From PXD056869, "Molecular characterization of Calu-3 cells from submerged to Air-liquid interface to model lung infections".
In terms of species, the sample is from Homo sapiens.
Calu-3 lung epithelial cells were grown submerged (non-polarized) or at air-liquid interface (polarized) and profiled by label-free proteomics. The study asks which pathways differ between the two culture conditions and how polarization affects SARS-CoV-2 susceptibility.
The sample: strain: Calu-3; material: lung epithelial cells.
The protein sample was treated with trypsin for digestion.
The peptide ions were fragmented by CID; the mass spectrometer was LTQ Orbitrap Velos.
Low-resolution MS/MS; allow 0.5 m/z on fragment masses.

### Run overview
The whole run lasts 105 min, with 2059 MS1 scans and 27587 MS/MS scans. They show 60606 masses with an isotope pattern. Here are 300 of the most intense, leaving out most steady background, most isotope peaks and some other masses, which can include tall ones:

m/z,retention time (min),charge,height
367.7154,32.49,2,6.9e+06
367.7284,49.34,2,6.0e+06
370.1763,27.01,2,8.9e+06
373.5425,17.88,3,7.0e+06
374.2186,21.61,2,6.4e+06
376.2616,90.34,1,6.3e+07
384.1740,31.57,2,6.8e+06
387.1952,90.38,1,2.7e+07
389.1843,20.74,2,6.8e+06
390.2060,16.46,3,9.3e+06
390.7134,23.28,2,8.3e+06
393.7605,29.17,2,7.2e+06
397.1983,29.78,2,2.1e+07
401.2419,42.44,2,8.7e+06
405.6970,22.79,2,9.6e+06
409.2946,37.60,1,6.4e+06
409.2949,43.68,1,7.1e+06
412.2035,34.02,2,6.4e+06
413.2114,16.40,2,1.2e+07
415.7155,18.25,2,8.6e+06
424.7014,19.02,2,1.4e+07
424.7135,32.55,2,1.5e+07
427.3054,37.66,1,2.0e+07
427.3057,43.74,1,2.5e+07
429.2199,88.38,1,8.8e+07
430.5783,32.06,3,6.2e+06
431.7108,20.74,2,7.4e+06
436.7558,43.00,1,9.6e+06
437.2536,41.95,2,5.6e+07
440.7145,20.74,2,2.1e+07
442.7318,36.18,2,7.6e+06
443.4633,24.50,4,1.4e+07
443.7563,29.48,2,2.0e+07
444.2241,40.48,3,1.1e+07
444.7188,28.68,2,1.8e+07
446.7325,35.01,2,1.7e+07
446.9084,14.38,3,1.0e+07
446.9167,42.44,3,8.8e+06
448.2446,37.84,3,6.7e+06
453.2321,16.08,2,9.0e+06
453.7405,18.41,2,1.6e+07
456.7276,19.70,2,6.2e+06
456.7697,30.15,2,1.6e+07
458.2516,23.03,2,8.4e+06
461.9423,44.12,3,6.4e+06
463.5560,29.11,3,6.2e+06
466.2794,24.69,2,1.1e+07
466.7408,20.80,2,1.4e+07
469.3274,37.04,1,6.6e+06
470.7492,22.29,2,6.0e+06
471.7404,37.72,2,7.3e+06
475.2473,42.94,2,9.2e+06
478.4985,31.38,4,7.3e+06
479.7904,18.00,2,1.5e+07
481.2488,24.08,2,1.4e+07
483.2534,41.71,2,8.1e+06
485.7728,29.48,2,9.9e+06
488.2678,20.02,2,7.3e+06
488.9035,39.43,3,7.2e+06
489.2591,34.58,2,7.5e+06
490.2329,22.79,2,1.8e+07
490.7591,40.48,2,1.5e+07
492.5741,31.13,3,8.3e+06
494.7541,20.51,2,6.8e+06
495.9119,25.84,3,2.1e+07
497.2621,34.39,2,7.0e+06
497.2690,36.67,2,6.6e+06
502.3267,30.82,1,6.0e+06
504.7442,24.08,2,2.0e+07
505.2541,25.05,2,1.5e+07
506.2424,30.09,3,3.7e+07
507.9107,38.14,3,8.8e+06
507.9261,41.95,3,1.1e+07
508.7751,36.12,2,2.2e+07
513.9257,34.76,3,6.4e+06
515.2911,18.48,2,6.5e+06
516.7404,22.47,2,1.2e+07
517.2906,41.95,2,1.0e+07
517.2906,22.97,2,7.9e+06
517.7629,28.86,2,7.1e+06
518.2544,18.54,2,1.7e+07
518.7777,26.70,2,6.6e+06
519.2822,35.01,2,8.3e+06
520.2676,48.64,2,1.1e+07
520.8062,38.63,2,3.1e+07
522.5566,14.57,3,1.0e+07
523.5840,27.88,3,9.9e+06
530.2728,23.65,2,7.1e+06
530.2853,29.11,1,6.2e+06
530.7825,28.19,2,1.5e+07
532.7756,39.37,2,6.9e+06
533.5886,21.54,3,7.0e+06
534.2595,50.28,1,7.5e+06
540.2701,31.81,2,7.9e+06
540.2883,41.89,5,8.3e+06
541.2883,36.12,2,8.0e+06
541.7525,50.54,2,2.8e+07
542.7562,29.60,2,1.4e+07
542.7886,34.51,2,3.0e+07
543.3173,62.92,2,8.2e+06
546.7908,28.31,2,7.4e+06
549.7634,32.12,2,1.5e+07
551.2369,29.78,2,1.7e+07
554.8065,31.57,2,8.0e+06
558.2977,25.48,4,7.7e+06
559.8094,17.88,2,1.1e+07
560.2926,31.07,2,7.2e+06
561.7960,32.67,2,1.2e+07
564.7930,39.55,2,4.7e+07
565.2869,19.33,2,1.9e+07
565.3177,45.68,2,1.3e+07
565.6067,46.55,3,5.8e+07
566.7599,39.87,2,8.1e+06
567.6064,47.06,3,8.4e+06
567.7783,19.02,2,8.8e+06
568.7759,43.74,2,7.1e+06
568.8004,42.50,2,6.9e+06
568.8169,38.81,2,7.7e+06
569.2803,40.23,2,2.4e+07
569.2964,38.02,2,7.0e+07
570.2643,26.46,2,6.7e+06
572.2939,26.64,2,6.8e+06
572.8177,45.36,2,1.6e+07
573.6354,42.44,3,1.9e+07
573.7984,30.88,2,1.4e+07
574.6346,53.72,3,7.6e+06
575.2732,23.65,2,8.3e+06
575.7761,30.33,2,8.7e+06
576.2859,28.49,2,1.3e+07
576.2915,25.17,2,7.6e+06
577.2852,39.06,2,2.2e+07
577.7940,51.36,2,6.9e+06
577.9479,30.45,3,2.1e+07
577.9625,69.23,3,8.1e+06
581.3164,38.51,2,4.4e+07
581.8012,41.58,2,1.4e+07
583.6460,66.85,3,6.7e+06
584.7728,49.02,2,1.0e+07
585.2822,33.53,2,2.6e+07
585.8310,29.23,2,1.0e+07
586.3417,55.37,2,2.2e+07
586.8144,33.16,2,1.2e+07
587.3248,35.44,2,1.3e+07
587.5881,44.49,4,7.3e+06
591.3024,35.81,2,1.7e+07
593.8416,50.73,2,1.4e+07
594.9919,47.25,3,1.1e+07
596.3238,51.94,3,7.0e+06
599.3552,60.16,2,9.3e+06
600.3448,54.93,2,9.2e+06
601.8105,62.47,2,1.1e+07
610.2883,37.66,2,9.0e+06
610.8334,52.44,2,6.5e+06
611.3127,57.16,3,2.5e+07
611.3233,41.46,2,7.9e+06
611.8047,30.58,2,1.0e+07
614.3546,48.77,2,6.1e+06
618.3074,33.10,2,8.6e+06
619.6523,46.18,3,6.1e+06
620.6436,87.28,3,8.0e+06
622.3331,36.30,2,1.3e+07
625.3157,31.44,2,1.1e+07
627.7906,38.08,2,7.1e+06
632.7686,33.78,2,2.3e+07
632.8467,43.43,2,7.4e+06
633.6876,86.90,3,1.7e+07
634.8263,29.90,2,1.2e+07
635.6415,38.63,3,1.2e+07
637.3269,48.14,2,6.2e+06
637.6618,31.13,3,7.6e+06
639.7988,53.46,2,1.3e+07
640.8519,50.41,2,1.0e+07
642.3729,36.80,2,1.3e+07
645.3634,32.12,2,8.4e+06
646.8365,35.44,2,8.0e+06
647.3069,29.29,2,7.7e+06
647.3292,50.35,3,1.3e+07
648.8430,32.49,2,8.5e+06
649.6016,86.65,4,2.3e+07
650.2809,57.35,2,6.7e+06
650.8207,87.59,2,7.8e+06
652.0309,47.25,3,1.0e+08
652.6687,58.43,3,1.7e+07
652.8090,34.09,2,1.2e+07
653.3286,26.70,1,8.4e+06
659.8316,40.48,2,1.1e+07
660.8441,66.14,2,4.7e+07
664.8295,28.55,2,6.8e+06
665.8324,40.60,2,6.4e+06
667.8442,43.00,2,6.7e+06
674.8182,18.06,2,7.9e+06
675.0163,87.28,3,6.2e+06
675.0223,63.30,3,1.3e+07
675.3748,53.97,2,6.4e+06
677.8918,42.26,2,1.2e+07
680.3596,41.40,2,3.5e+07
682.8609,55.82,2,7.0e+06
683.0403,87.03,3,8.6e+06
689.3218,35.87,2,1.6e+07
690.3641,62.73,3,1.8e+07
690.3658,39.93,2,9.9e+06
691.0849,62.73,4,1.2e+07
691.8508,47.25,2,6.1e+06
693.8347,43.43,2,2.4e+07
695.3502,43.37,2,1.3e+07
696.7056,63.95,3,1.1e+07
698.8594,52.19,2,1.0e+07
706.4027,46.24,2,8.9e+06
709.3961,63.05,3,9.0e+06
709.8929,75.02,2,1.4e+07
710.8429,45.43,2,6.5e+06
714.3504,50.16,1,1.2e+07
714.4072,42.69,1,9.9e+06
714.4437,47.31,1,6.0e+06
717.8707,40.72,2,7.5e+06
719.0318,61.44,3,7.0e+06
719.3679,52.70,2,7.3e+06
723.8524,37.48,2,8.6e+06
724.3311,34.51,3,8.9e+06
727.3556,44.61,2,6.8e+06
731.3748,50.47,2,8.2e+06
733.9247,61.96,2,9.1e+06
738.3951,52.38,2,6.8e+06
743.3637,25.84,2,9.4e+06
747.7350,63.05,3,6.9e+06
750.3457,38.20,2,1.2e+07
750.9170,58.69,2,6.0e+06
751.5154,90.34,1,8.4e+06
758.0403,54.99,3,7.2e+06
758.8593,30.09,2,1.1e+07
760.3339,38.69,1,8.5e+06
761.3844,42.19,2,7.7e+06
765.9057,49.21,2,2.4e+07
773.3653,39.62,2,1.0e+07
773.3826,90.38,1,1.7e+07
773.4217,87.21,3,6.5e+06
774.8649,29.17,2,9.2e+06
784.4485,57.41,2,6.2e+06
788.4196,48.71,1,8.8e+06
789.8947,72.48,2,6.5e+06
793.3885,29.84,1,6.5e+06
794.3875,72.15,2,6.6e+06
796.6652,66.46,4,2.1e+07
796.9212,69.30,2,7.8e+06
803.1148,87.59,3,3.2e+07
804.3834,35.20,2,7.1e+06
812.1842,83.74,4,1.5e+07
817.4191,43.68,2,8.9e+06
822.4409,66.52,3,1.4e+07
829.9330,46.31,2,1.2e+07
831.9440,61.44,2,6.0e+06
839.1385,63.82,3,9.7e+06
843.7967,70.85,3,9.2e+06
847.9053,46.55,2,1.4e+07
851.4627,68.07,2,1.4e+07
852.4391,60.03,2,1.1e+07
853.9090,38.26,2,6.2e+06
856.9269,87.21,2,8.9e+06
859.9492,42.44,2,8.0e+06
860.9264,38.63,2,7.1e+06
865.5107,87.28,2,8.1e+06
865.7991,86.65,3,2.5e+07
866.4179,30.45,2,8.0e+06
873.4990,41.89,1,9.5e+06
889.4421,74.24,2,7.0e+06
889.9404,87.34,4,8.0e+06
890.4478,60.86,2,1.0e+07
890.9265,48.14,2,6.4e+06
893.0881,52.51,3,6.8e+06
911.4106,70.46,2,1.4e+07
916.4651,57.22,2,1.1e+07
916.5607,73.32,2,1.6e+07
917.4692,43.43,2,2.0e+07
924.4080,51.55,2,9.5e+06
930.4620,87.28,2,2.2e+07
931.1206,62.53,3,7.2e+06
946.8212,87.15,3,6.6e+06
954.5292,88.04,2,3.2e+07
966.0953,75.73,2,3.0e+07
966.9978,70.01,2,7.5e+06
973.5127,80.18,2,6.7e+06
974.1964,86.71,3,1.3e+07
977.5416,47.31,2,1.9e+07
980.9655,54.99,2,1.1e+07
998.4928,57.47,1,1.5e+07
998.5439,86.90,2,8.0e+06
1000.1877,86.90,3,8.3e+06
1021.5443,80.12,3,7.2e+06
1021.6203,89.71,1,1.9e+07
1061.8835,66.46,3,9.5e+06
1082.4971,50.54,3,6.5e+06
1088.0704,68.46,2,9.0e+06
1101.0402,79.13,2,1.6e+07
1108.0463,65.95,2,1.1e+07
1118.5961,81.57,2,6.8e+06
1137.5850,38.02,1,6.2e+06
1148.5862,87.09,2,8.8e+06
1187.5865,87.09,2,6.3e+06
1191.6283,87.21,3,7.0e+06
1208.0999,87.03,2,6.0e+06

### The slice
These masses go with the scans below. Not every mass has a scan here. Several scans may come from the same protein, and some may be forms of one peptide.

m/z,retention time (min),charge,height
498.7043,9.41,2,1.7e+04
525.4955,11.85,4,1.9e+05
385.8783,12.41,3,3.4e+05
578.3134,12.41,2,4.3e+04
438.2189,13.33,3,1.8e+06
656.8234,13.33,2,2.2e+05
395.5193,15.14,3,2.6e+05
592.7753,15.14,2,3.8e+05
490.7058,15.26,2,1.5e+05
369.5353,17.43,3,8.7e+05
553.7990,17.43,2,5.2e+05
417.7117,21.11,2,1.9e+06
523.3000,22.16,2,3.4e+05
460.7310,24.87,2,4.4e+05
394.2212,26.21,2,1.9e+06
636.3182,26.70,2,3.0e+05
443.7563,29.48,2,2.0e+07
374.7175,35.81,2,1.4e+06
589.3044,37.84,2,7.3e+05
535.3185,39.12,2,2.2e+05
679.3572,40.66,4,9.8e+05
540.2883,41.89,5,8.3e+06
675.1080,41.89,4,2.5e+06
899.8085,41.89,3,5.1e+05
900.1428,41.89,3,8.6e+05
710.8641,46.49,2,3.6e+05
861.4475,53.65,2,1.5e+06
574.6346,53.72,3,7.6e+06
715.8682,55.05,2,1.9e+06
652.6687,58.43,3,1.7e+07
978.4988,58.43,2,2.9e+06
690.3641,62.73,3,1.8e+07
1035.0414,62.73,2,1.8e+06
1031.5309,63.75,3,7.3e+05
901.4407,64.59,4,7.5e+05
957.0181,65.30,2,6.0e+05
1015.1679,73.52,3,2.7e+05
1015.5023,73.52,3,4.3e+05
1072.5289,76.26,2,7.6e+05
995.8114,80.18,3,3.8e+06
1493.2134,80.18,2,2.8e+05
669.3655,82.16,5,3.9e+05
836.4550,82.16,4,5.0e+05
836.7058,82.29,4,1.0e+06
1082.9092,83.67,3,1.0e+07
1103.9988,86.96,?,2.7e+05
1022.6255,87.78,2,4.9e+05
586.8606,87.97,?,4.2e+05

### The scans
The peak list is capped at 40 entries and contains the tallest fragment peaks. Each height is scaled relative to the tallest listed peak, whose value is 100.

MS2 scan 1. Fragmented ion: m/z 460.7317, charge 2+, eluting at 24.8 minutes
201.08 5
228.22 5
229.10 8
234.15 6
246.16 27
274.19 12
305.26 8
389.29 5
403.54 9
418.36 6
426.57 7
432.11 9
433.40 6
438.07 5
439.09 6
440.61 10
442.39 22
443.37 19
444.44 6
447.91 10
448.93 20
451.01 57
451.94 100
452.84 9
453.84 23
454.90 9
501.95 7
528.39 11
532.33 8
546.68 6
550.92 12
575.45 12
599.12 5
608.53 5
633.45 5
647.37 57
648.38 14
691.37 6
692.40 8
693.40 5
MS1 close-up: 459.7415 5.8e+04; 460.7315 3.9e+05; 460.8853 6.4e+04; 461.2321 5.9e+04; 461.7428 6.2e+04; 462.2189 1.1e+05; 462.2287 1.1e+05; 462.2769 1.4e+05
Ion assignments:
234.15: y2
246.16: a2
274.19: b2
305.26: y3
389.29: b3
418.36: y4
451.94: prec-H2O++
532.33: y5
647.37: y6
648.38: y6 isotope
Proposed peptide: C[Carbamidomethyl]LDNLASK 0.99
Protein: Ras GTPase-activating-like protein IQGAP1 (IQGAP1, P46940)

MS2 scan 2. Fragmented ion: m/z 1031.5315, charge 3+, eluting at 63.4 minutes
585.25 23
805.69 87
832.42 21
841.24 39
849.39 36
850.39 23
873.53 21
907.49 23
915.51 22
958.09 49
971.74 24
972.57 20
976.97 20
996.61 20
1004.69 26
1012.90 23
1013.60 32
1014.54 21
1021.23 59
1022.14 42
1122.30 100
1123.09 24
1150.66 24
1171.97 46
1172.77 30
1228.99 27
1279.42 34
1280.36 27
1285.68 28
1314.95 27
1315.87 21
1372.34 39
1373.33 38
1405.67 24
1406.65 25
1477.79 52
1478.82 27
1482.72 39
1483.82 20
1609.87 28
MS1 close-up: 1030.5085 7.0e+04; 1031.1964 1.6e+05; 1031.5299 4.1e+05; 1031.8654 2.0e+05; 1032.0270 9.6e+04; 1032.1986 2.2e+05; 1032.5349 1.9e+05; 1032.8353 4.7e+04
Ion assignments:
805.69: y14++
841.24: y15++
849.39: b8
850.39: b8 isotope
915.51: y26+++
958.09: y27+++
971.74: y18++
1021.23: b10
1022.14: b10 isotope
1122.30: y21++
1150.66: b11
1171.97: y22++
1228.99: y23++
1279.42: y24++
1285.68: y11
1314.95: y25++
1372.34: y26++
1482.72: b15
1483.82: b15 isotope
1609.87: y14
Proposed peptide: YGKDATNVGDEGGFAPNILENKEGLELLK selected as M+1 0.85
Protein: Alpha-enolase (ENO1, P06733)

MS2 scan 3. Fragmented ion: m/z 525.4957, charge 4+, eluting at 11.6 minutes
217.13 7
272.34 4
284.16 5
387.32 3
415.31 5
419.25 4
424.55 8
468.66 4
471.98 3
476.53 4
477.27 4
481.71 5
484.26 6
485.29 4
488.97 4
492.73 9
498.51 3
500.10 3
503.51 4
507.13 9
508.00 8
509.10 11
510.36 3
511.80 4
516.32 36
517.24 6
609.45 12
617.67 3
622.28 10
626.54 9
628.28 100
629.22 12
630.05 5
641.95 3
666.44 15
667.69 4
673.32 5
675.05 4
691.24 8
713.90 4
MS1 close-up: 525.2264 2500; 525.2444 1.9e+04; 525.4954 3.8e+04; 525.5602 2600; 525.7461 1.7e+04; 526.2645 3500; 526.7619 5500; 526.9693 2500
Ion assignments:
217.13: b2
516.32: y4-NH3
517.24: y4-NH3 isotope
609.45: y16+++
626.54: y11++ or b12++
628.28: y17+++
666.44: y18+++
Proposed peptide: TDGSQKTESSTEGKEQEEK selected as M+1 0.90
Protein: Matrin-3 (MATR3, P43243)

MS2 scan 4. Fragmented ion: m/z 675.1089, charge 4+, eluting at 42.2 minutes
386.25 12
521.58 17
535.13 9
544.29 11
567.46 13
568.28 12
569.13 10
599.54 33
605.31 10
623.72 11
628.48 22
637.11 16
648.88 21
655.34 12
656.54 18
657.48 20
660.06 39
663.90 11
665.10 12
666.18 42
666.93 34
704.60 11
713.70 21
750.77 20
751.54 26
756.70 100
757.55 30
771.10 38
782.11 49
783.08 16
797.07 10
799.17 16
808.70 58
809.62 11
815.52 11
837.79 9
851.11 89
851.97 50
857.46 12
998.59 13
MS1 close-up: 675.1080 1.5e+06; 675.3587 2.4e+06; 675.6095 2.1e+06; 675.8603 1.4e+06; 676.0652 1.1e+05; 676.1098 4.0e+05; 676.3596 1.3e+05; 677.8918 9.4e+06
Ion assignments:
544.29: b14+++
567.46: y14+++
599.54: y10++
605.31: y15+++
637.11: b11++
704.60: b18+++ or y12-H2O++
713.70: y12++
756.70: y19+++
771.10: b20+++
782.11: y13++
808.70: b21+++
815.52: b14++
857.46: a8
998.59: b9
Proposed peptide: TSNKPLMIIHHLDEC[Carbamidomethyl]PHSQALKK 0.99
Protein: Anterior gradient protein 2 homolog (AGR2, O95994)

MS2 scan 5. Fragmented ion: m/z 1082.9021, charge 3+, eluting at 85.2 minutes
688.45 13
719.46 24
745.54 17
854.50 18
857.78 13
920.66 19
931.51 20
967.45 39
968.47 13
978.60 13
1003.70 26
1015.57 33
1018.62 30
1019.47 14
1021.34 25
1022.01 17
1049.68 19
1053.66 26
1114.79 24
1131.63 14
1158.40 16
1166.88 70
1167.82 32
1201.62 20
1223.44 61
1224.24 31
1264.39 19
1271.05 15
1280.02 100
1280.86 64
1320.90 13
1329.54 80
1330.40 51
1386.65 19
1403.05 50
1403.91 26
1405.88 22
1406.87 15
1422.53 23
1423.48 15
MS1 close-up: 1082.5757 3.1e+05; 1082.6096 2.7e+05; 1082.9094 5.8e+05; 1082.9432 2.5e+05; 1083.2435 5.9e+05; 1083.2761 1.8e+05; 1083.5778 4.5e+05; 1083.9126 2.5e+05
Ion assignments:
688.45: b6
719.46: y6
857.78: y15++
931.51: y8
1003.70: y17++
1018.62: y9
1019.47: y9 isotope
1049.68: b18-H2O++
1131.63: y10
1166.88: y20++
1223.44: y21++
1280.02: y22++
1320.90: y23-H2O++
1329.54: y23++
1403.05: y24++
Proposed peptide: LAEQFVLLN[Deamidated]LVYETTDKHLSPDGQYVPR 0.30
Protein: Anterior gradient protein 2 homolog (AGR2, O95994), if the peptide is right

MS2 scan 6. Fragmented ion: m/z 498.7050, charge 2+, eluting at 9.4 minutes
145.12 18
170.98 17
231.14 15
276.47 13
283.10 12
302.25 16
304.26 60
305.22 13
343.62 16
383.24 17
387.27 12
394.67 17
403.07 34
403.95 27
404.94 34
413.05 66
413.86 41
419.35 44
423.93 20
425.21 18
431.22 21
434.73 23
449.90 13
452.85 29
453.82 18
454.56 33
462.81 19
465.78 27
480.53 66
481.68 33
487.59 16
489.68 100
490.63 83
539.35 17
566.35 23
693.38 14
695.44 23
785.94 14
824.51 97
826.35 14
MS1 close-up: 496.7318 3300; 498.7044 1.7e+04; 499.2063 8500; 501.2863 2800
Ion assignments:
302.25: b3
304.26: y2
413.05: y6++
419.35: y3
431.22: b4
489.68: prec-H2O++
566.35: y4
693.38: b6
695.44: y5
824.51: y6
Proposed peptide: TAEEM[Oxidation]DER 0.98
Protein: Ras GTPase-activating-like protein IQGAP1 (IQGAP1, P46940)

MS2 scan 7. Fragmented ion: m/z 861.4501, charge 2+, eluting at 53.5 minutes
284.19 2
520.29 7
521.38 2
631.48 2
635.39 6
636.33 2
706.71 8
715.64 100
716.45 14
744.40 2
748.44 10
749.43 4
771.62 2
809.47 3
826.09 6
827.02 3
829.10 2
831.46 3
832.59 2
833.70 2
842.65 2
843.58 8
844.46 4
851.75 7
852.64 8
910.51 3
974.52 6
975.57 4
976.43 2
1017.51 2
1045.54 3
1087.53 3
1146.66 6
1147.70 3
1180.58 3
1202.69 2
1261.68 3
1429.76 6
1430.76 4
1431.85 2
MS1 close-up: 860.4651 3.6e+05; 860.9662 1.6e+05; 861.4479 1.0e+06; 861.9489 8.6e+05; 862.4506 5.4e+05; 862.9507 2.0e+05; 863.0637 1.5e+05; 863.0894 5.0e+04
Ion assignments:
520.29: y4
521.38: y4 isotope
635.39: y5
636.33: y5 isotope
706.71: y13-H2O++
715.64: y13++
748.44: y6
749.43: y6 isotope
852.64: prec-H2O++
1045.54: y9
1087.53: b10
1146.66: y10
1147.70: y10 isotope
1202.69: b11
1261.68: y11
Proposed peptide: YEPADTALLLDNMKK 0.99
Protein: Anterior gradient protein 2 homolog (AGR2, O95994)

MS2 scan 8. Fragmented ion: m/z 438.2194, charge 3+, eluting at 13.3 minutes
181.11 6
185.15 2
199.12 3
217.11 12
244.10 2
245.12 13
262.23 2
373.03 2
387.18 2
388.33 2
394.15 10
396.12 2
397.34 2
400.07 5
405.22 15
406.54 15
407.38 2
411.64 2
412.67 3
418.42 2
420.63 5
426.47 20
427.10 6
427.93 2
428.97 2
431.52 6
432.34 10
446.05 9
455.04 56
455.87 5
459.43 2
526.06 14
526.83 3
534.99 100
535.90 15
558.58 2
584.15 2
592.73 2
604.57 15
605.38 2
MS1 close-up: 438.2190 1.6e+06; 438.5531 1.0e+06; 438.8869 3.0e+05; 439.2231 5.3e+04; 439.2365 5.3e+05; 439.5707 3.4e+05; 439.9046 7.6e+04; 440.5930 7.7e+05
Ion assignments:
217.11: a2
245.12: b2
387.18: b3-H2O
405.22: b3
406.54: y7++
432.34: prec-H2O+++
455.04: y8++
534.99: y9++
Proposed peptide: DEC[Carbamidomethyl]PHSQALKK 0.99
Protein: Anterior gradient protein 2 homolog (AGR2, O95994)

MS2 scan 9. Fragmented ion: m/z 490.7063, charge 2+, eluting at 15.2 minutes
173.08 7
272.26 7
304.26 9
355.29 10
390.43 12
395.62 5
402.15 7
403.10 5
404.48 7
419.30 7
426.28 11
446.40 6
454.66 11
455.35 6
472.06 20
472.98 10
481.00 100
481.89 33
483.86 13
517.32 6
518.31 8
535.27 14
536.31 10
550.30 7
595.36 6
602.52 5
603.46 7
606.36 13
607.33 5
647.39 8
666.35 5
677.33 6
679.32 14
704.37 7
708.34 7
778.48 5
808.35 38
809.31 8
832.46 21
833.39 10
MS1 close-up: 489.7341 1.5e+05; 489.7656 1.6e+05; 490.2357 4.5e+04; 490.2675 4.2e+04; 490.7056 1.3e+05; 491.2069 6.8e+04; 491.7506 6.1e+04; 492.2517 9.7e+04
Relative to scan 6, this peptide measures about 16.00 Da lighter. The peaks in common include scan 6's y2 and y3. Moved by the same mass: scan 6's b6 to 677.33, y4 to 550.30, y5 to 679.32, y6 to 808.35.
Ion assignments:
173.08: b2
304.26: y2
402.15: y3-NH3
419.30: y3
550.30: y4
677.33: b6
679.32: y5
808.35: y6
809.31: y6 isotope
Proposed peptide: TAEEMDER 0.99
Protein: Ras GTPase-activating-like protein IQGAP1 (IQGAP1, P46940)

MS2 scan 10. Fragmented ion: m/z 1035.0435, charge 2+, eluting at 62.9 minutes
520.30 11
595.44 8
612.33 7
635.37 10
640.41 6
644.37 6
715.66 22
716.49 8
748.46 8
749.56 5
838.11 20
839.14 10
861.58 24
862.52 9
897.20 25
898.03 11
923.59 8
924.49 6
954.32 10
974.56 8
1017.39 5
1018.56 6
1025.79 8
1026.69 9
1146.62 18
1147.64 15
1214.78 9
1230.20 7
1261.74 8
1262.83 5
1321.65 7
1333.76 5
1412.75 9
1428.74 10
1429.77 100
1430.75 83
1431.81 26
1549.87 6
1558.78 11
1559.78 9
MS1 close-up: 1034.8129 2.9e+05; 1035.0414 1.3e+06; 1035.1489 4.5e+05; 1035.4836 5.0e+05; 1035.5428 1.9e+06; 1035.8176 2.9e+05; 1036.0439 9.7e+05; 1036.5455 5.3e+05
Relative to scan 7, this peptide measures about 347.19 Da heavier. Recurring here: that scan's y4, y5, y6, y10, y11 and y13++. Shifted by that mass: that scan's b11 to 1549.87 (b14 here).
Ion assignments:
520.30: y4
612.33: a5
635.37: y5
640.41: b5
715.66: y13++
748.46: y6
861.58: y7
862.52: y7 isotope
897.20: y16++
923.59: b8
924.49: b8 isotope
974.56: y8
1146.62: y10
1147.64: y10 isotope
1261.74: y11
1262.83: y11 isotope
1321.65: b12
1412.75: y13-NH3
1429.77: y13
1430.75: y13 isotope
1549.87: b14
1558.78: y14
1559.78: y14 isotope
Proposed peptide: LYAYEPADTALLLDNMKK 0.99
Protein: Anterior gradient protein 2 homolog (AGR2, O95994)

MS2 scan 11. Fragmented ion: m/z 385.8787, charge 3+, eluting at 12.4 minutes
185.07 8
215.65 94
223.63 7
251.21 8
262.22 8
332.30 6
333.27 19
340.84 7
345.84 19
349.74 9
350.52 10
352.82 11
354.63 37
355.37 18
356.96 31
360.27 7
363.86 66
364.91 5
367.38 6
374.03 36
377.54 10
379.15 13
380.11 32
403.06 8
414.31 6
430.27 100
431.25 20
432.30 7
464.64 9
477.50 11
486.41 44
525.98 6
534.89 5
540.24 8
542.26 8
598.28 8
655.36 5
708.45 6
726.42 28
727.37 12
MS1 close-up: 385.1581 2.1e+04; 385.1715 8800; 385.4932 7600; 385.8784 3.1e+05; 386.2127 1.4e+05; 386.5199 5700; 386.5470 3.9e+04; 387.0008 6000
Ion assignments:
185.07: b2
215.65: y4++
251.21: y5++
262.22: y2
333.27: y3
356.96: y11+++
363.86: b8++
379.15: y8++
380.11: prec-H2O+++
430.27: y4
431.25: y4 isotope
477.50: y10-H2O++
486.41: y10++
534.89: y11++
655.36: b7
708.45: b8-H2O
726.42: b8
727.37: b8 isotope
Proposed peptide: SPSKPASAPASR 0.99
Protein: Microtubule-associated protein 4 (MAP4, P27816)

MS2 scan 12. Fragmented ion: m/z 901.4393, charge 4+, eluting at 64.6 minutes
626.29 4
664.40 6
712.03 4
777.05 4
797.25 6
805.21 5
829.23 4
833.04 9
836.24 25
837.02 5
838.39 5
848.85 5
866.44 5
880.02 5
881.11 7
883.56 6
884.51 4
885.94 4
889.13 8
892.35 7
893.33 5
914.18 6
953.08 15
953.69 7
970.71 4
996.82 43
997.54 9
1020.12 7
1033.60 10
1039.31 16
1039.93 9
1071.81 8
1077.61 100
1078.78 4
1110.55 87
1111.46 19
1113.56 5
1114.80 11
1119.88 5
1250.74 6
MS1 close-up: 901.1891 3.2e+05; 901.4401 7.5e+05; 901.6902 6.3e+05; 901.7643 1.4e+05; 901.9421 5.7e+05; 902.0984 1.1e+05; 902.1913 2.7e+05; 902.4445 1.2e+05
Ion assignments:
889.13: b16++
953.08: y26+++
996.82: y27+++
1039.31: y28+++
1077.61: y19++
1110.55: y30+++
1250.74: y11
Proposed peptide: SWVNQMESQTGEASKLPYDVTPEQALAHEEVK selected as M+1 0.60; else SWVNQMESQTGEASKLPYDVTPEQ[Deamidated]ALAHEEVK 0.05
Protein: Ras GTPase-activating-like protein IQGAP1 (IQGAP1, P46940), if the peptide is right

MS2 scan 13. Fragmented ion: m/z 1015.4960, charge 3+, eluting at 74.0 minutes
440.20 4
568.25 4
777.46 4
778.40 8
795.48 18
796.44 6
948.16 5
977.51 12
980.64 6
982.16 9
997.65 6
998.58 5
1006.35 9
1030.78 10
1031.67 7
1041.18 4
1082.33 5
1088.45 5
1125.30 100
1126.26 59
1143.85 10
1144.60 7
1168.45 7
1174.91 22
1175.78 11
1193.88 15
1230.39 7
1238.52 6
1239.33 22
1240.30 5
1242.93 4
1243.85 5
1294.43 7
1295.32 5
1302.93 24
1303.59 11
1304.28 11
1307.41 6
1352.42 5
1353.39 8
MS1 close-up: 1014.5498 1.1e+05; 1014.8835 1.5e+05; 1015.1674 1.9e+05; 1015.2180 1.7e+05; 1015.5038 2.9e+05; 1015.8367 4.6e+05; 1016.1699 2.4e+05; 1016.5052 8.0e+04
Ion assignments:
440.20: b5
568.25: b6
948.16: y15++
977.51: y25+++
982.16: b18++
1041.18: y17++
1082.33: y9
1125.30: y19++
1174.91: y20++
1239.33: y21++
1302.93: y22++
Proposed peptide: GGPEVQQ[Deamidated]VPAGERPLWFIC[Carbamidomethyl]SGMGTQWR 0.20; else GGPEVQQVPAGERPLWFIC[Carbamidomethyl]SGMGTQWR selected as M+1 0.15; else GGPEVQQVPAGERPLWFIC[Carbamidomethyl]SGMGTQ[Deamidated]WR 0.10; else GGPEVQ[Deamidated]QVPAGERPLWFIC[Carbamidomethyl]SGMGTQWR 0.05
Protein: Fatty acid synthase (FASN, P49327), if the peptide is right

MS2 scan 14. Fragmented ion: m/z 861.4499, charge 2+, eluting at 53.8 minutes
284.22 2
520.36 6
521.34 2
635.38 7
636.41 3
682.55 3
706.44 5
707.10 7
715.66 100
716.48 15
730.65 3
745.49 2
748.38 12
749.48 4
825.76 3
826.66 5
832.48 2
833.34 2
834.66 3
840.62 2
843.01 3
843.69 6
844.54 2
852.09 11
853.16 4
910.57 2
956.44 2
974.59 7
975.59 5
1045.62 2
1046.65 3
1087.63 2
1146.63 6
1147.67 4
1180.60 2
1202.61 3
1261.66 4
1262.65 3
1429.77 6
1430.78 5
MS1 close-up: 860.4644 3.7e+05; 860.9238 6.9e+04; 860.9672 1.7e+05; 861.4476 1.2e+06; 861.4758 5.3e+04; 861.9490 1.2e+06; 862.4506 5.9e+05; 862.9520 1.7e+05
The same precursor as scan 7 and at about the same time. The peaks in common include that scan's b11, y4, y5, y6, y9, y10, y11 and y13++.
Ion assignments:
520.36: y4
521.34: y4 isotope
635.38: y5
636.41: y5 isotope
706.44: y13-H2O++
715.66: y13++
748.38: y6
749.48: y6 isotope
852.09: prec-H2O++
956.44: b9-H2O
1045.62: y9
1087.63: b10
1146.63: y10
1147.67: y10 isotope
1202.61: b11
1261.66: y11
1262.65: y11 isotope
Proposed peptide: YEPADTALLLDNMKK 0.99
Protein: Anterior gradient protein 2 homolog (AGR2, O95994)

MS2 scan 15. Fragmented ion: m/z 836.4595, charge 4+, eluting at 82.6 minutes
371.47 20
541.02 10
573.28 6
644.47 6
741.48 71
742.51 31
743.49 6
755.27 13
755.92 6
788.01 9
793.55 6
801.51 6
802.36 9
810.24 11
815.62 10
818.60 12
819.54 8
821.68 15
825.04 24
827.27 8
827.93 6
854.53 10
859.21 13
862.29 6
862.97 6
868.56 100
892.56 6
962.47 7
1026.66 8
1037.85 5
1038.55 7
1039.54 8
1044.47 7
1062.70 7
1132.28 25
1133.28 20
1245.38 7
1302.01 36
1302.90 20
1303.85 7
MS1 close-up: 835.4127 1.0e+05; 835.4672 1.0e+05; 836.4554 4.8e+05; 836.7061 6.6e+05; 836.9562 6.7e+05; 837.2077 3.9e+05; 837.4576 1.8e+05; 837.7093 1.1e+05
Ion assignments:
371.47: y7++
541.02: y10++
573.28: y5
644.47: y6
741.48: y7
742.51: y7 isotope
755.27: b20+++
854.53: y8
868.56: b23+++
962.47: b9
1026.66: b18++
1044.47: y28+++
1132.28: b20++
1245.38: b22++
1302.01: b23++
Proposed peptide: VLLSLEHGLWAPNLHFHSPNPEIPALLDGR 0.90
Protein: Fatty acid synthase (FASN, P49327)

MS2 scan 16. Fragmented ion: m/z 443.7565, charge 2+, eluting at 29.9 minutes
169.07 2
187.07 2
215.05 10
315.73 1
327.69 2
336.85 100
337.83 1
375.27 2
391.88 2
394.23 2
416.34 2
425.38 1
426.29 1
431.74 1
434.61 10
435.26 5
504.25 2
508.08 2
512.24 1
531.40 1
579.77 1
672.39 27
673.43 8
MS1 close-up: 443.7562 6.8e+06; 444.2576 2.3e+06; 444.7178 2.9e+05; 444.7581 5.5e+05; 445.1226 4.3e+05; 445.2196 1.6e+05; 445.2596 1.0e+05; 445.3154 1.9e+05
Ion assignments:
187.07: a2
215.05: b2
327.69: y6-H2O++
336.85: y6++
434.61: prec-H2O++
672.39: y6
673.43: y6 isotope
Proposed peptide: VDPSLTVR 0.70
Protein: Anterior gradient protein 2 homolog (AGR2, O95994) (or a close relative), if the peptide is right

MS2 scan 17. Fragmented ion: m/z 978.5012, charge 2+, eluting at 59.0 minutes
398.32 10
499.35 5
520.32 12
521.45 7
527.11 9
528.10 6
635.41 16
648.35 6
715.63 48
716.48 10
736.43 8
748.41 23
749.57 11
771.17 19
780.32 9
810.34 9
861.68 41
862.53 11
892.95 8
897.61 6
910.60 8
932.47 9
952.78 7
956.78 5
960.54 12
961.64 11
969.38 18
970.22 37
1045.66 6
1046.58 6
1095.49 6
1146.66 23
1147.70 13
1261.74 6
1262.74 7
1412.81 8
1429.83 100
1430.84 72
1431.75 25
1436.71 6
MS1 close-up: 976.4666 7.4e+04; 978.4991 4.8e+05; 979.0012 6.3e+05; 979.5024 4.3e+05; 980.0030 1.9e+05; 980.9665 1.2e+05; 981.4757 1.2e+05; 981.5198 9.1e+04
Compared with scan 10, the neutral mass is about 113.08 Da lighter. Shared peaks include scan 10's y4, y5, y6, y10, y11, y13 and y13++. Moved by the same mass: scan 10's b5 to 527.11 (b4 here), b8 to 810.34 (b7 here), b14 to 1436.71 (b13 here).
Ion assignments:
398.32: b3
499.35: a4
520.32: y4
527.11: b4
635.41: y5
715.63: y13++
748.41: y6
749.57: y6 isotope
771.17: y14-H2O++
780.32: y14++
810.34: b7
861.68: y15++ or y7
969.38: prec-H2O++
1045.66: y9
1095.49: b10
1146.66: y10
1147.70: y10 isotope
1261.74: y11
1412.81: y13-NH3
1429.83: y13
1430.84: y13 isotope
1436.71: b13
Proposed peptide: YAYEPADTALLLDNMKK 0.99
Protein: Anterior gradient protein 2 homolog (AGR2, O95994)

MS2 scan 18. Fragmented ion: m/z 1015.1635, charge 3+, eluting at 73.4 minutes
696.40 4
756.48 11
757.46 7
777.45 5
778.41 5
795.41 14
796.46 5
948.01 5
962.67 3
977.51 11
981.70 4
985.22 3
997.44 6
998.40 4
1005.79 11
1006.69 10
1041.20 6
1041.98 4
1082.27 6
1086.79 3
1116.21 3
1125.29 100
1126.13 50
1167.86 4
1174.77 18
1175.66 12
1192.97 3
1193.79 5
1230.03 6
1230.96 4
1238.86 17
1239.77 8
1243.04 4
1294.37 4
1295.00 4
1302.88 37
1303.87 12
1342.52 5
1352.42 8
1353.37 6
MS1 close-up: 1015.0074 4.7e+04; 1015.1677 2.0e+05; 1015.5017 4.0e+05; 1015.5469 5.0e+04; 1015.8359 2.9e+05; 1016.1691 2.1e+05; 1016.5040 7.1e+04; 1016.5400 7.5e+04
Ion assignments:
696.40: b7
795.41: b8
796.46: b8 isotope
948.01: y15++
977.51: y25+++
981.70: b18++
1041.20: y17++
1082.27: y9
1125.29: y19++
1174.77: y20++
1238.86: y21++
1302.88: y22++
1342.52: y11
1352.42: y23++
Proposed peptide: GGPEVQQVPAGERPLWFIC[Carbamidomethyl]SGMGTQWR 0.90
Protein: Fatty acid synthase (FASN, P49327)

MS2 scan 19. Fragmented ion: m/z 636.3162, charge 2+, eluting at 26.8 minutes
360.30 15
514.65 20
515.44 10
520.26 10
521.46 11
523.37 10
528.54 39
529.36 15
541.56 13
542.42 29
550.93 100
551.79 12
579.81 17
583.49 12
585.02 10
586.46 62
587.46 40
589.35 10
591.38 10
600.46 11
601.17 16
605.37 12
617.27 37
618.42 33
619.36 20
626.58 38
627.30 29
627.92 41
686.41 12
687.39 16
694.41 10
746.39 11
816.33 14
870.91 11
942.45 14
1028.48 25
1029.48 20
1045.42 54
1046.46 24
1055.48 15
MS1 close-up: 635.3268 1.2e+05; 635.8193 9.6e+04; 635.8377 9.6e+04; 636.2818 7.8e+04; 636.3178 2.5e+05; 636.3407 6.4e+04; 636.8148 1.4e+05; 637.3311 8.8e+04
Ion assignments:
360.30: y3
523.37: y10++
579.81: y11++
586.46: y5
627.30: prec-H2O++
686.41: b7
687.39: y6
816.33: y7
1028.48: y10-NH3
1029.48: y10-NH3 isotope
1045.42: y10
1046.46: y10 isotope
Proposed peptide: LIGGDETPEGQR 0.99
Protein: UDP-glucose 6-dehydrogenase (UGDH, O60701)

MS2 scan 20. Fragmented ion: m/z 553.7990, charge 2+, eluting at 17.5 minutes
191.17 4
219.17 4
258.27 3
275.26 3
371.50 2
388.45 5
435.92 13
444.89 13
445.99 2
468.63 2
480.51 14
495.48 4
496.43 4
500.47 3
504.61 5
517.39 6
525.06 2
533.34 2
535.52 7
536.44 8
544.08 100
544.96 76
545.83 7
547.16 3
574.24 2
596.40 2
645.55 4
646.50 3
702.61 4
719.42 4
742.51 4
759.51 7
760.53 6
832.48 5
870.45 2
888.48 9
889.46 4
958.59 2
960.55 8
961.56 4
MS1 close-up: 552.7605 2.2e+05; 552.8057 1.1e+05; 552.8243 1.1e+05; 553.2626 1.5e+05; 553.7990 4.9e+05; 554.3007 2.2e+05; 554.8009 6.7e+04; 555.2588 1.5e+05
Ion assignments:
191.17: a2
219.17: b2
258.27: y2-NH3
275.26: y2
388.45: y3
435.92: y7-H2O++
444.89: y7++
480.51: y8++
517.39: y4
645.55: y5
719.42: b6
742.51: y6-NH3
759.51: y6
832.48: b7
870.45: y7-H2O
888.48: y7
889.46: y7 isotope
960.55: b8
961.56: b8 isotope
Proposed peptide: FAENKEIQK 0.99
Protein: Anterior gradient protein 2 homolog (AGR2, O95994)

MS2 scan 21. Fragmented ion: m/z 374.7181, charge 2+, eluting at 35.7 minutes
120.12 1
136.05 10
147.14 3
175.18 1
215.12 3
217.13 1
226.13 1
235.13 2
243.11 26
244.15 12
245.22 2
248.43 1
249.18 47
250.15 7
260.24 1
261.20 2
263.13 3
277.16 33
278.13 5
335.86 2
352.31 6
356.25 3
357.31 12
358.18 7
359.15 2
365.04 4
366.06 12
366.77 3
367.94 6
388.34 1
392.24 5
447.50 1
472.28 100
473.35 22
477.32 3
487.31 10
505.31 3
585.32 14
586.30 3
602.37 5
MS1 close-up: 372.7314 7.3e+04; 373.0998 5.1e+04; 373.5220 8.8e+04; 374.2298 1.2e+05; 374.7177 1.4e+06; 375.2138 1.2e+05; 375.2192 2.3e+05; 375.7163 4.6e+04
Ion assignments:
505.31: y4
Proposed peptide: EGGFLLL 0.45; else DKSGTLK 0.10
Protein: Fatty acid synthase (FASN, P49327), if the peptide is right

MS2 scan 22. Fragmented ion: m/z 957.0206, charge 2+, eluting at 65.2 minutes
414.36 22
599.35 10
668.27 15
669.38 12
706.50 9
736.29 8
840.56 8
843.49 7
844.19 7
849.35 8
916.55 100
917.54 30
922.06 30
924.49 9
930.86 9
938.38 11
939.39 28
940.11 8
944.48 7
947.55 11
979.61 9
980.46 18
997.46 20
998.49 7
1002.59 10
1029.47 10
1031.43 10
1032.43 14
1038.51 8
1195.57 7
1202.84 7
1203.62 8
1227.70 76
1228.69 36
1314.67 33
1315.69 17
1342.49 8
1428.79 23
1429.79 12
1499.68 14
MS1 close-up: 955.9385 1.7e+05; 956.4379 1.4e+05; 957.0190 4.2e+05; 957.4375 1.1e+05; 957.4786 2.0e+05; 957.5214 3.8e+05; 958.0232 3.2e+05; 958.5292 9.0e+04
Ion assignments:
414.36: y4
599.35: b5
668.27: b6-H2O
706.50: y6
843.49: y15++
916.55: y8
917.54: y8 isotope
979.61: b9-H2O
980.46: b9-NH3
997.46: b9
998.49: b9 isotope
1029.47: y9
1227.70: y11
1228.69: y11 isotope
1314.67: y12
1315.69: y12 isotope
1428.79: y13
1429.79: y13 isotope
1499.68: b13
Proposed peptide: INAWNSPTLPIYEPGLK 0.99
Protein: UDP-glucose 6-dehydrogenase (UGDH, O60701)

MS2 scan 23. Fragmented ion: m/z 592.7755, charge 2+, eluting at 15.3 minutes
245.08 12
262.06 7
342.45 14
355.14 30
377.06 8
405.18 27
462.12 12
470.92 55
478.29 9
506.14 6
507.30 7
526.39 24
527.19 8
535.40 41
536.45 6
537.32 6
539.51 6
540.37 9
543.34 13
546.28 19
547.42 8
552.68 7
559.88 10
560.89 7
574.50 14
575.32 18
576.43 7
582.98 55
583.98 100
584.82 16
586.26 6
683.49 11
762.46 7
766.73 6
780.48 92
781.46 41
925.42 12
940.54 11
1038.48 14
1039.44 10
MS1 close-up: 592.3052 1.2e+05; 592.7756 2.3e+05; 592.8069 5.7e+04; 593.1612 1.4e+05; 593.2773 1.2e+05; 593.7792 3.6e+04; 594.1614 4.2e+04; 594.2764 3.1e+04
Compared with scan 8, the neutral mass is about 128.10 Da lighter. The peaks in common include scan 8's b2 and b3. Shifted by that mass, divided by the ion's charge: scan 8's y7++ to 342.45 (y6++ here), y9++ to 470.92 (y8++ here).
Ion assignments:
245.08: b2
342.45: y6++
377.06: a3
405.18: b3
470.92: y8++
526.39: y9-H2O++
535.40: y9++
546.28: y5
547.42: y5 isotope
583.98: prec-H2O++
683.49: y6
762.46: y7-H2O
780.48: y7
781.46: y7 isotope
925.42: b8
940.54: y8
1038.48: b9
1039.44: b9 isotope
Proposed peptide: DEC[Carbamidomethyl]PHSQALK 0.99
Protein: Anterior gradient protein 2 homolog (AGR2, O95994)

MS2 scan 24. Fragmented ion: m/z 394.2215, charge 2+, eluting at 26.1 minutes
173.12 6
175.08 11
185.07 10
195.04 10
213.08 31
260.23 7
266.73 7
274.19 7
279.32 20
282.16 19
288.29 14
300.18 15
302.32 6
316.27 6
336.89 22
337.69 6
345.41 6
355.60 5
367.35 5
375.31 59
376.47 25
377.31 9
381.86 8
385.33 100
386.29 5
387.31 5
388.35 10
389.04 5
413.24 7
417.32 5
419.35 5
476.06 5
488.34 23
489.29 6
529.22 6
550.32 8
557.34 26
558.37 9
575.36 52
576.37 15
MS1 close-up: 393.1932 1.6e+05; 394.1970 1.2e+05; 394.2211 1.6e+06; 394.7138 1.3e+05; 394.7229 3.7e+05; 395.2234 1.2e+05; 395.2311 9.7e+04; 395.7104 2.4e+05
Ion assignments:
175.08: y1
185.07: a2
195.04: b2-H2O
213.08: b2
274.19: y2
282.16: b3-H2O
288.29: y5++
300.18: b3
336.89: y6++
375.31: y3
385.33: prec-H2O++
413.24: b4
488.34: y4
489.29: y4 isotope
557.34: y5-H2O
575.36: y5
576.37: y5 isotope
Proposed peptide: DPSLTVR 0.99
Protein: Anterior gradient protein 2 homolog (AGR2, O95994) (or a close relative)

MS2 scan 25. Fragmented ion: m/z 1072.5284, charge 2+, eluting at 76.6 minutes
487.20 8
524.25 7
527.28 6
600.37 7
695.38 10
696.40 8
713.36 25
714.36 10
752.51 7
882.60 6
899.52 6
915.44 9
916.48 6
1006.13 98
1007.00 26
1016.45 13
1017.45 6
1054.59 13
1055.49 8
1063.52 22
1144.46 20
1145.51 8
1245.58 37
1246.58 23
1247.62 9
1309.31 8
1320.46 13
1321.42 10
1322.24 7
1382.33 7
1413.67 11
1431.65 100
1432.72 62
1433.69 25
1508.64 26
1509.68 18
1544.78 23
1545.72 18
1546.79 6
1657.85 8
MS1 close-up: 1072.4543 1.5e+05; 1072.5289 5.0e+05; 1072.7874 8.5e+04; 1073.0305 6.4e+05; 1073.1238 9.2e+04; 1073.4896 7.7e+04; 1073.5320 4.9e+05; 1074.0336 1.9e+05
Ion assignments:
487.20: b4
600.37: b5
695.38: b6-H2O
713.36: b6
714.36: b6 isotope
752.51: y6
882.60: b7-NH3
899.52: b7
915.44: y7
916.48: y7 isotope
1016.45: y8
1017.45: y8 isotope
1063.52: prec-H2O++
1144.46: y9
1145.51: y9 isotope
1245.58: y10
1246.58: y10 isotope
1413.67: y11-H2O
1431.65: y11
1432.72: y11 isotope
1544.78: y12
1545.72: y12 isotope
1657.85: y13
Proposed peptide: WGDQLIWTQTYEEALYK 0.99
Protein: Anterior gradient protein 2 homolog (AGR2, O95994)

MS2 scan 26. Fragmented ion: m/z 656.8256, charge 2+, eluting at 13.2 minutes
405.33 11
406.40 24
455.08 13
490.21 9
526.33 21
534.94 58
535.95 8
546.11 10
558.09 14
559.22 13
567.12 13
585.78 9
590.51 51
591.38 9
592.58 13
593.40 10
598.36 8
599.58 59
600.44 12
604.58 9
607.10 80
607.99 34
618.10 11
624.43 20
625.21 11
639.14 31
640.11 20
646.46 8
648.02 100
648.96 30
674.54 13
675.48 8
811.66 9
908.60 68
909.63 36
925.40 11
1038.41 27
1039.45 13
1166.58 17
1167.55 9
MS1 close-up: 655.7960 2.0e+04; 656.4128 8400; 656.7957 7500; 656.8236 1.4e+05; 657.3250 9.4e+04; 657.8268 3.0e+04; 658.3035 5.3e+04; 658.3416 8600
Same neutral mass as scan 8, in a different charge state and at about the same time. Shared peaks include that scan's b3, y7++, y8++ and y9++.
Ion assignments:
405.33: b3
406.40: y7++
455.08: y8++
534.94: y9++
590.51: y10-H2O++
599.58: y10++
639.14: b5
648.02: prec-H2O++
674.54: y6
811.66: y7
908.60: y8
909.63: y8 isotope
925.40: b8
1038.41: b9
1039.45: b9 isotope
1166.58: b10
1167.55: b10 isotope
Proposed peptide: DEC[Carbamidomethyl]PHSQALKK 0.99
Protein: Anterior gradient protein 2 homolog (AGR2, O95994)

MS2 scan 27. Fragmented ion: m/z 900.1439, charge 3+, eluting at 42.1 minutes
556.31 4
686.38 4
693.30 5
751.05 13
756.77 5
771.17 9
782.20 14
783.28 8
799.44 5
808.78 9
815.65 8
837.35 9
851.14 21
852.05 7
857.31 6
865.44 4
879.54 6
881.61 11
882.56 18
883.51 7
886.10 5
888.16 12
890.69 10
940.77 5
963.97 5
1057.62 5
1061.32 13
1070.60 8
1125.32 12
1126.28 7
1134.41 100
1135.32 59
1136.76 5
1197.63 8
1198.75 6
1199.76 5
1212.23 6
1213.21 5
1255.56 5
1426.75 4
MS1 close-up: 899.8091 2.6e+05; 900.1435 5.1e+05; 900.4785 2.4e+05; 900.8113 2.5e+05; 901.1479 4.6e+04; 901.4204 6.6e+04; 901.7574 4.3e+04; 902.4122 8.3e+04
Ion assignments:
693.30: b12++
751.05: b13++
782.20: y13++
808.78: b21+++
815.65: b14++
837.35: y21+++
1125.32: y19-H2O++
1134.41: y19++
1197.63: y10
1198.75: y10 isotope
1212.23: b21++
Proposed peptide: TSNKPLMIIHHLDEC[Carbamidomethyl]PHSQALKK selected as M+1 0.50; else TSNKPLMIIHHLDEC[Carbamidomethyl]PHSQ[Deamidated]ALKK 0.30
Protein: Anterior gradient protein 2 homolog (AGR2, O95994), if the peptide is right

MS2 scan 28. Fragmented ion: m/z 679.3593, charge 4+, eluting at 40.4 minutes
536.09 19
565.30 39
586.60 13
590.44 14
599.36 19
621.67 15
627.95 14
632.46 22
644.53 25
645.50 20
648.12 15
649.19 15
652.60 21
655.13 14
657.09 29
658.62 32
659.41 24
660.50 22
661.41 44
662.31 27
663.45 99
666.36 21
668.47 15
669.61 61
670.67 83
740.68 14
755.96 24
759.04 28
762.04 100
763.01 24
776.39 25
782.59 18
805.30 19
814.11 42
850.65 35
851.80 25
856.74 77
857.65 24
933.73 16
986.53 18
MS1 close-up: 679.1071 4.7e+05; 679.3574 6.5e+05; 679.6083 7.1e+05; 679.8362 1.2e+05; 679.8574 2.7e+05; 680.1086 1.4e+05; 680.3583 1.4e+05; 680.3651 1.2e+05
Ion assignments: none made
Proposed peptide: no reliable match

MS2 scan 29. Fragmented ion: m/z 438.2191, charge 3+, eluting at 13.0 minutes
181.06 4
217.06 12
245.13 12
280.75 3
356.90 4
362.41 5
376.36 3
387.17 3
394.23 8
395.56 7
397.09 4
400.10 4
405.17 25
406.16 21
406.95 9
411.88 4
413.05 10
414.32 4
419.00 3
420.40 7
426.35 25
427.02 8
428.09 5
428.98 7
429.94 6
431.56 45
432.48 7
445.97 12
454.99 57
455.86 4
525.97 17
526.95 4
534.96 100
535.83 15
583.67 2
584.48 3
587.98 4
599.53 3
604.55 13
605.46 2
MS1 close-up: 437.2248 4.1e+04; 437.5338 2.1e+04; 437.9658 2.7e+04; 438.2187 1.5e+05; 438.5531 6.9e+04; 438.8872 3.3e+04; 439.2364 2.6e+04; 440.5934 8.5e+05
The same precursor as scan 8 and at about the same time. Recurring here: that scan's b2, b3, y8++ and y9++.
Ion assignments:
217.06: a2
245.13: b2
387.17: b3-H2O
405.17: b3
445.97: y8-H2O++
454.99: y8++
525.97: y9-H2O++
534.96: y9++
599.53: y10++
Proposed peptide: DEC[Carbamidomethyl]PHSQALKK 0.99
Protein: Anterior gradient protein 2 homolog (AGR2, O95994)

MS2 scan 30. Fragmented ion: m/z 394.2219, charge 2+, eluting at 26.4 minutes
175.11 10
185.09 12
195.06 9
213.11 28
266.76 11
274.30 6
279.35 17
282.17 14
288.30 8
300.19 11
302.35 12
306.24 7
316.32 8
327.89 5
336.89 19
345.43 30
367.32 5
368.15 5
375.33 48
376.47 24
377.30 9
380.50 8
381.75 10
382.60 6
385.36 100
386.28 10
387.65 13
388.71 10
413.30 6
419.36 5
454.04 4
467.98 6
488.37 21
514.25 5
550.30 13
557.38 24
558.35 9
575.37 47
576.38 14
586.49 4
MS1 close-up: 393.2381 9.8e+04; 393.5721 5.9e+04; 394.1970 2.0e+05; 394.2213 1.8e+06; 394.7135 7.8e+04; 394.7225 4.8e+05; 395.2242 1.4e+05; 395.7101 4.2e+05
Same precursor as scan 24 and at about the same time. The peaks in common include scan 24's b4, y1, y2, y3, y4, y5, y5++ and y6++.
Ion assignments:
175.11: y1
185.09: a2
195.06: b2-H2O
213.11: b2
274.30: y2
282.17: b3-H2O
288.30: y5++
300.19: b3
336.89: y6++
375.33: y3
385.36: prec-H2O++
413.30: b4
488.37: y4
514.25: b5
557.38: y5-H2O
575.37: y5
576.38: y5 isotope
Proposed peptide: DPSLTVR 0.99
Protein: Anterior gradient protein 2 homolog (AGR2, O95994) (or a close relative)

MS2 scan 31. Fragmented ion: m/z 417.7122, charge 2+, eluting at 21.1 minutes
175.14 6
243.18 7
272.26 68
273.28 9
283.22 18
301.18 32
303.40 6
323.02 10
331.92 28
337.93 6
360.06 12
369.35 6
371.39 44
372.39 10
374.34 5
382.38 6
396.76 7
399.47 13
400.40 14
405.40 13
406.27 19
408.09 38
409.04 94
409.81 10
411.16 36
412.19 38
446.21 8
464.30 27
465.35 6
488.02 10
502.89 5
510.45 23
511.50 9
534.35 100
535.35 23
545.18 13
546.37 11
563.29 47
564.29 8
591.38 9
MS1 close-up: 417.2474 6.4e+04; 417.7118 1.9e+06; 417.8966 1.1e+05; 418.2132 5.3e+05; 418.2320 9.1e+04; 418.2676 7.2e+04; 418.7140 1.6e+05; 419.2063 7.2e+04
Ion assignments:
175.14: y1
272.26: y2
283.22: b3-H2O
301.18: b3
331.92: y5++
371.39: y3
372.39: y3 isotope
409.04: prec-H2O++
446.21: b4-H2O
464.30: b4
465.35: b4 isotope
534.35: y4
535.35: y4 isotope
563.29: b5
564.29: b5 isotope
Proposed peptide: DGQYVPR 0.99
Protein: Anterior gradient protein 2 homolog (AGR2, O95994) (or a close relative)

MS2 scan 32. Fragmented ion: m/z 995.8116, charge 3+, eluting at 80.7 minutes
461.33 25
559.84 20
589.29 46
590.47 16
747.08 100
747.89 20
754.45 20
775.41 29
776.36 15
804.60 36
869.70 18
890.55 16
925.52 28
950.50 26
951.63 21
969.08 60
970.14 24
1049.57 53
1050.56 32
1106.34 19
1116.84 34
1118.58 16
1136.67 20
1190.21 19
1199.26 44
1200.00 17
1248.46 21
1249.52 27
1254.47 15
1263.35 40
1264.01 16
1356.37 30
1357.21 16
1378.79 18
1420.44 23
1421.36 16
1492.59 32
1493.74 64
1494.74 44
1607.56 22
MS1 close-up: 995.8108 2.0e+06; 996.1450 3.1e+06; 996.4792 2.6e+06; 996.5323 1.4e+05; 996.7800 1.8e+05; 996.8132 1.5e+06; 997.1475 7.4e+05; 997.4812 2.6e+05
Ion assignments:
461.33: y3
589.29: y5
590.47: y5 isotope
747.08: y12++
754.45: b6
775.41: y6
776.36: y6 isotope
804.60: y13++
869.70: b15++
890.55: y7
925.52: y15++
950.50: b8
969.08: y16++
1049.57: b9
1050.56: b9 isotope
1106.34: b19++
1116.84: y19++
1118.58: b10-H2O
1136.67: b10
1190.21: b20-H2O++
1199.26: b20++
1248.46: y10
1263.35: b22++
1356.37: b23++
1378.79: b12
1420.44: b24++
1492.59: y12
1493.74: b13
1494.74: b13 isotope
1607.56: y13
Proposed peptide: SFIKDYPVVSIEDPFDQDDWGAWQK 0.99
Protein: Alpha-enolase (ENO1, P06733)

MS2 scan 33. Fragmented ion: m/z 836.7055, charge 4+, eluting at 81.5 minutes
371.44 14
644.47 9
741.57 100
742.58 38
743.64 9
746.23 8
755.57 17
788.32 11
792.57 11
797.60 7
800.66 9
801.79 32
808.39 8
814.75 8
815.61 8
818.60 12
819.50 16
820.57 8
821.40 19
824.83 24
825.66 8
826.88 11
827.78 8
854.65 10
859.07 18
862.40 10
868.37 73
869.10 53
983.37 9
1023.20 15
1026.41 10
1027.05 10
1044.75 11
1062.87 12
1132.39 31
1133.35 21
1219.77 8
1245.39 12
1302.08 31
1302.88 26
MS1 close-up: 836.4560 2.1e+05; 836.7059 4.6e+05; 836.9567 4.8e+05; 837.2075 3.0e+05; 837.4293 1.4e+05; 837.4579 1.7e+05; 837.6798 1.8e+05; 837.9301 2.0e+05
Ion assignments:
371.44: y7++
644.47: y6
741.57: y7
742.58: y7 isotope
792.57: b7
821.40: a8
854.65: y8
868.37: b23+++
983.37: y9 or b17++
1026.41: b18++
1062.87: y19++
1132.39: b20++
1219.77: b11
1245.39: b22++
1302.08: b23++
Proposed peptide: VLLSLEHGLWAPNLHFHSPNPEIPALLDGR selected as M+1 0.55; else VLLSLEHGLWAPN[Deamidated]LHFHSPNPEIPALLDGR 0.20; else VLLSLEHGLWAPNLHFHSPN[Deamidated]PEIPALLDGR 0.10
Protein: Fatty acid synthase (FASN, P49327)

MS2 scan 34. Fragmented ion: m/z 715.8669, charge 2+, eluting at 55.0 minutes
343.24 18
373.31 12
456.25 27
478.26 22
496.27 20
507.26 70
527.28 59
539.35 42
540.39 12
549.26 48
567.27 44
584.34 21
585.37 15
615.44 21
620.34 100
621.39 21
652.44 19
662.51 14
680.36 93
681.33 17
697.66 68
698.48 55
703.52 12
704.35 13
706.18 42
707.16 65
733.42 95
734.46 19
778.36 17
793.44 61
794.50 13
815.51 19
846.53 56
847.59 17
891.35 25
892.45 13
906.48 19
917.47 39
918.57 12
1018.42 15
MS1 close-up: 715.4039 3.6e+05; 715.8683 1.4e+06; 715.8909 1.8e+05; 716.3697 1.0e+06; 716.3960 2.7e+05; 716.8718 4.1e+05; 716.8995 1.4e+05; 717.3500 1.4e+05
Ion assignments:
496.27: b5-H2O
507.26: y4
567.27: b6-H2O or y10++
620.34: y5
621.39: y5 isotope
680.36: b7-H2O
681.33: b7-H2O isotope
707.16: prec-H2O++
733.42: y6
734.46: y6 isotope
793.44: b8-H2O
794.50: b8-H2O isotope
846.53: y7
847.59: y7 isotope
906.48: b9-H2O
917.47: y8
918.57: y8 isotope
Proposed peptide: EPADTALLLDNMK 0.99
Protein: Anterior gradient protein 2 homolog (AGR2, O95994)

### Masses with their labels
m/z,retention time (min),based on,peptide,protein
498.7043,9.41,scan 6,TAEEM[Oxidation]DER,IQGAP1
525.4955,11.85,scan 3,TDGSQKTESSTEGKEQEEK selected as M+1,MATR3
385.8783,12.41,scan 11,SPSKPASAPASR,MAP4
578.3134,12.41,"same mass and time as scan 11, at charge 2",SPSKPASAPASR,MAP4
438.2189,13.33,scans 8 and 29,DEC[Carbamidomethyl]PHSQALKK,AGR2
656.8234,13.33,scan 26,DEC[Carbamidomethyl]PHSQALKK,AGR2
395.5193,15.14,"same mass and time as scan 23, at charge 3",DEC[Carbamidomethyl]PHSQALK,AGR2
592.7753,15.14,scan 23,DEC[Carbamidomethyl]PHSQALK,AGR2
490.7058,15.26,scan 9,TAEEMDER,IQGAP1
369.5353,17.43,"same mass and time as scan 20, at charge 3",FAENKEIQK,AGR2
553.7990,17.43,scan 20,FAENKEIQK,AGR2
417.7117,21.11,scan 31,DGQYVPR,AGR2 (or a close relative)
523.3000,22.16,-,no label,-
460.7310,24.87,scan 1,C[Carbamidomethyl]LDNLASK,IQGAP1
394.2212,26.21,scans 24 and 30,DPSLTVR,AGR2 (or a close relative)
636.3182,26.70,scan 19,LIGGDETPEGQR,UGDH
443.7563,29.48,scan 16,VDPSLTVR (uncertain),"AGR2 (or a close relative), if the peptide is right"
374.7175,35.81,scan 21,EGGFLLL (only a guess),"FASN, if the peptide is right"
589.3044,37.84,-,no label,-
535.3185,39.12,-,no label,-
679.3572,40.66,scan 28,no label,-
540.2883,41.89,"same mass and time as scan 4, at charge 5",TSNKPLMIIHHLDEC[Carbamidomethyl]PHSQALKK,AGR2
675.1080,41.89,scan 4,TSNKPLMIIHHLDEC[Carbamidomethyl]PHSQALKK,AGR2
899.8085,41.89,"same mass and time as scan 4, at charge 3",TSNKPLMIIHHLDEC[Carbamidomethyl]PHSQALKK,AGR2
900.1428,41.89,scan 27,TSNKPLMIIHHLDEC[Carbamidomethyl]PHSQALKK selected as M+1 (uncertain),"AGR2, if the peptide is right"
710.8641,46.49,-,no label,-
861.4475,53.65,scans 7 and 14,YEPADTALLLDNMKK,AGR2
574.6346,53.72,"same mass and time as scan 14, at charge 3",YEPADTALLLDNMKK,AGR2
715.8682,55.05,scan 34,EPADTALLLDNMK,AGR2
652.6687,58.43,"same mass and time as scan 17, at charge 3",YAYEPADTALLLDNMKK,AGR2
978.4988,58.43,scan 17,YAYEPADTALLLDNMKK,AGR2
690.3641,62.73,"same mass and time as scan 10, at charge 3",LYAYEPADTALLLDNMKK,AGR2
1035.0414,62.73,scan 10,LYAYEPADTALLLDNMKK,AGR2
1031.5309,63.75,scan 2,YGKDATNVGDEGGFAPNILENKEGLELLK selected as M+1,ENO1
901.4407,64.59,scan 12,SWVNQMESQTGEASKLPYDVTPEQALAHEEVK selected as M+1 (uncertain),"IQGAP1, if the peptide is right"
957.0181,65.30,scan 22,INAWNSPTLPIYEPGLK,UGDH
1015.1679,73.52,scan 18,GGPEVQQVPAGERPLWFIC[Carbamidomethyl]SGMGTQWR,FASN
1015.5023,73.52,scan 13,GGPEVQQ[Deamidated]VPAGERPLWFIC[Carbamidomethyl]SGMGTQWR (only a guess),"FASN, if the peptide is right"
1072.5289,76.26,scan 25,WGDQLIWTQTYEEALYK,AGR2
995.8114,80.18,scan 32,SFIKDYPVVSIEDPFDQDDWGAWQK,ENO1
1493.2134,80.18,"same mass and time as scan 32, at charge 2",SFIKDYPVVSIEDPFDQDDWGAWQK,ENO1
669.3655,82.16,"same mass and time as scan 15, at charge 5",VLLSLEHGLWAPNLHFHSPNPEIPALLDGR,FASN
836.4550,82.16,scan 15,VLLSLEHGLWAPNLHFHSPNPEIPALLDGR,FASN
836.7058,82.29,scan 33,VLLSLEHGLWAPNLHFHSPNPEIPALLDGR selected as M+1 (modification uncertain),FASN
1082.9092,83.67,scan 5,LAEQFVLLN[Deamidated]LVYETTDKHLSPDGQYVPR (only a guess),"AGR2, if the peptide is right"
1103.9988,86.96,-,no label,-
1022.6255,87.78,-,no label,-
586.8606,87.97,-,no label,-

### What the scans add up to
- Scans 1, 6 and 9: 2 peptides of Ras GTPase-activating-like protein IQGAP1 (IQGAP1, P46940). These scans cover residues 27-34 and 1534-1541 of its 1657 residues. Scan 12 may belong here too.
- Scans 2 and 32: 2 peptides of Alpha-enolase (ENO1, P06733). These scans cover residues 200-228 and 282-306 of its 434 residues.
- Scans 4, 7, 8, 10, 14, 17, 20, 23, 24, 25, 26, 29, 30, 31 and 34: 11 peptides of Anterior gradient protein 2 homolog (AGR2, O95994). These scans cover residues 48-64, 67-89, 91-99, 121-127, 132-138 and 149-166 of its 175 residues. 2 of the peptides could also come from a close relative. Scans 5, 16 and 27 may belong here too.
- Scans 15, 18 and 33: 2 peptides of Fatty acid synthase (FASN, P49327). These scans cover residues 344-373 and 478-504 of its 2511 residues. Scans 13 and 21 may belong here too.
- Scans 19 and 22: 2 peptides of UDP-glucose 6-dehydrogenase (UGDH, O60701). These scans cover residues 42-58 and 179-190 of its 494 residues.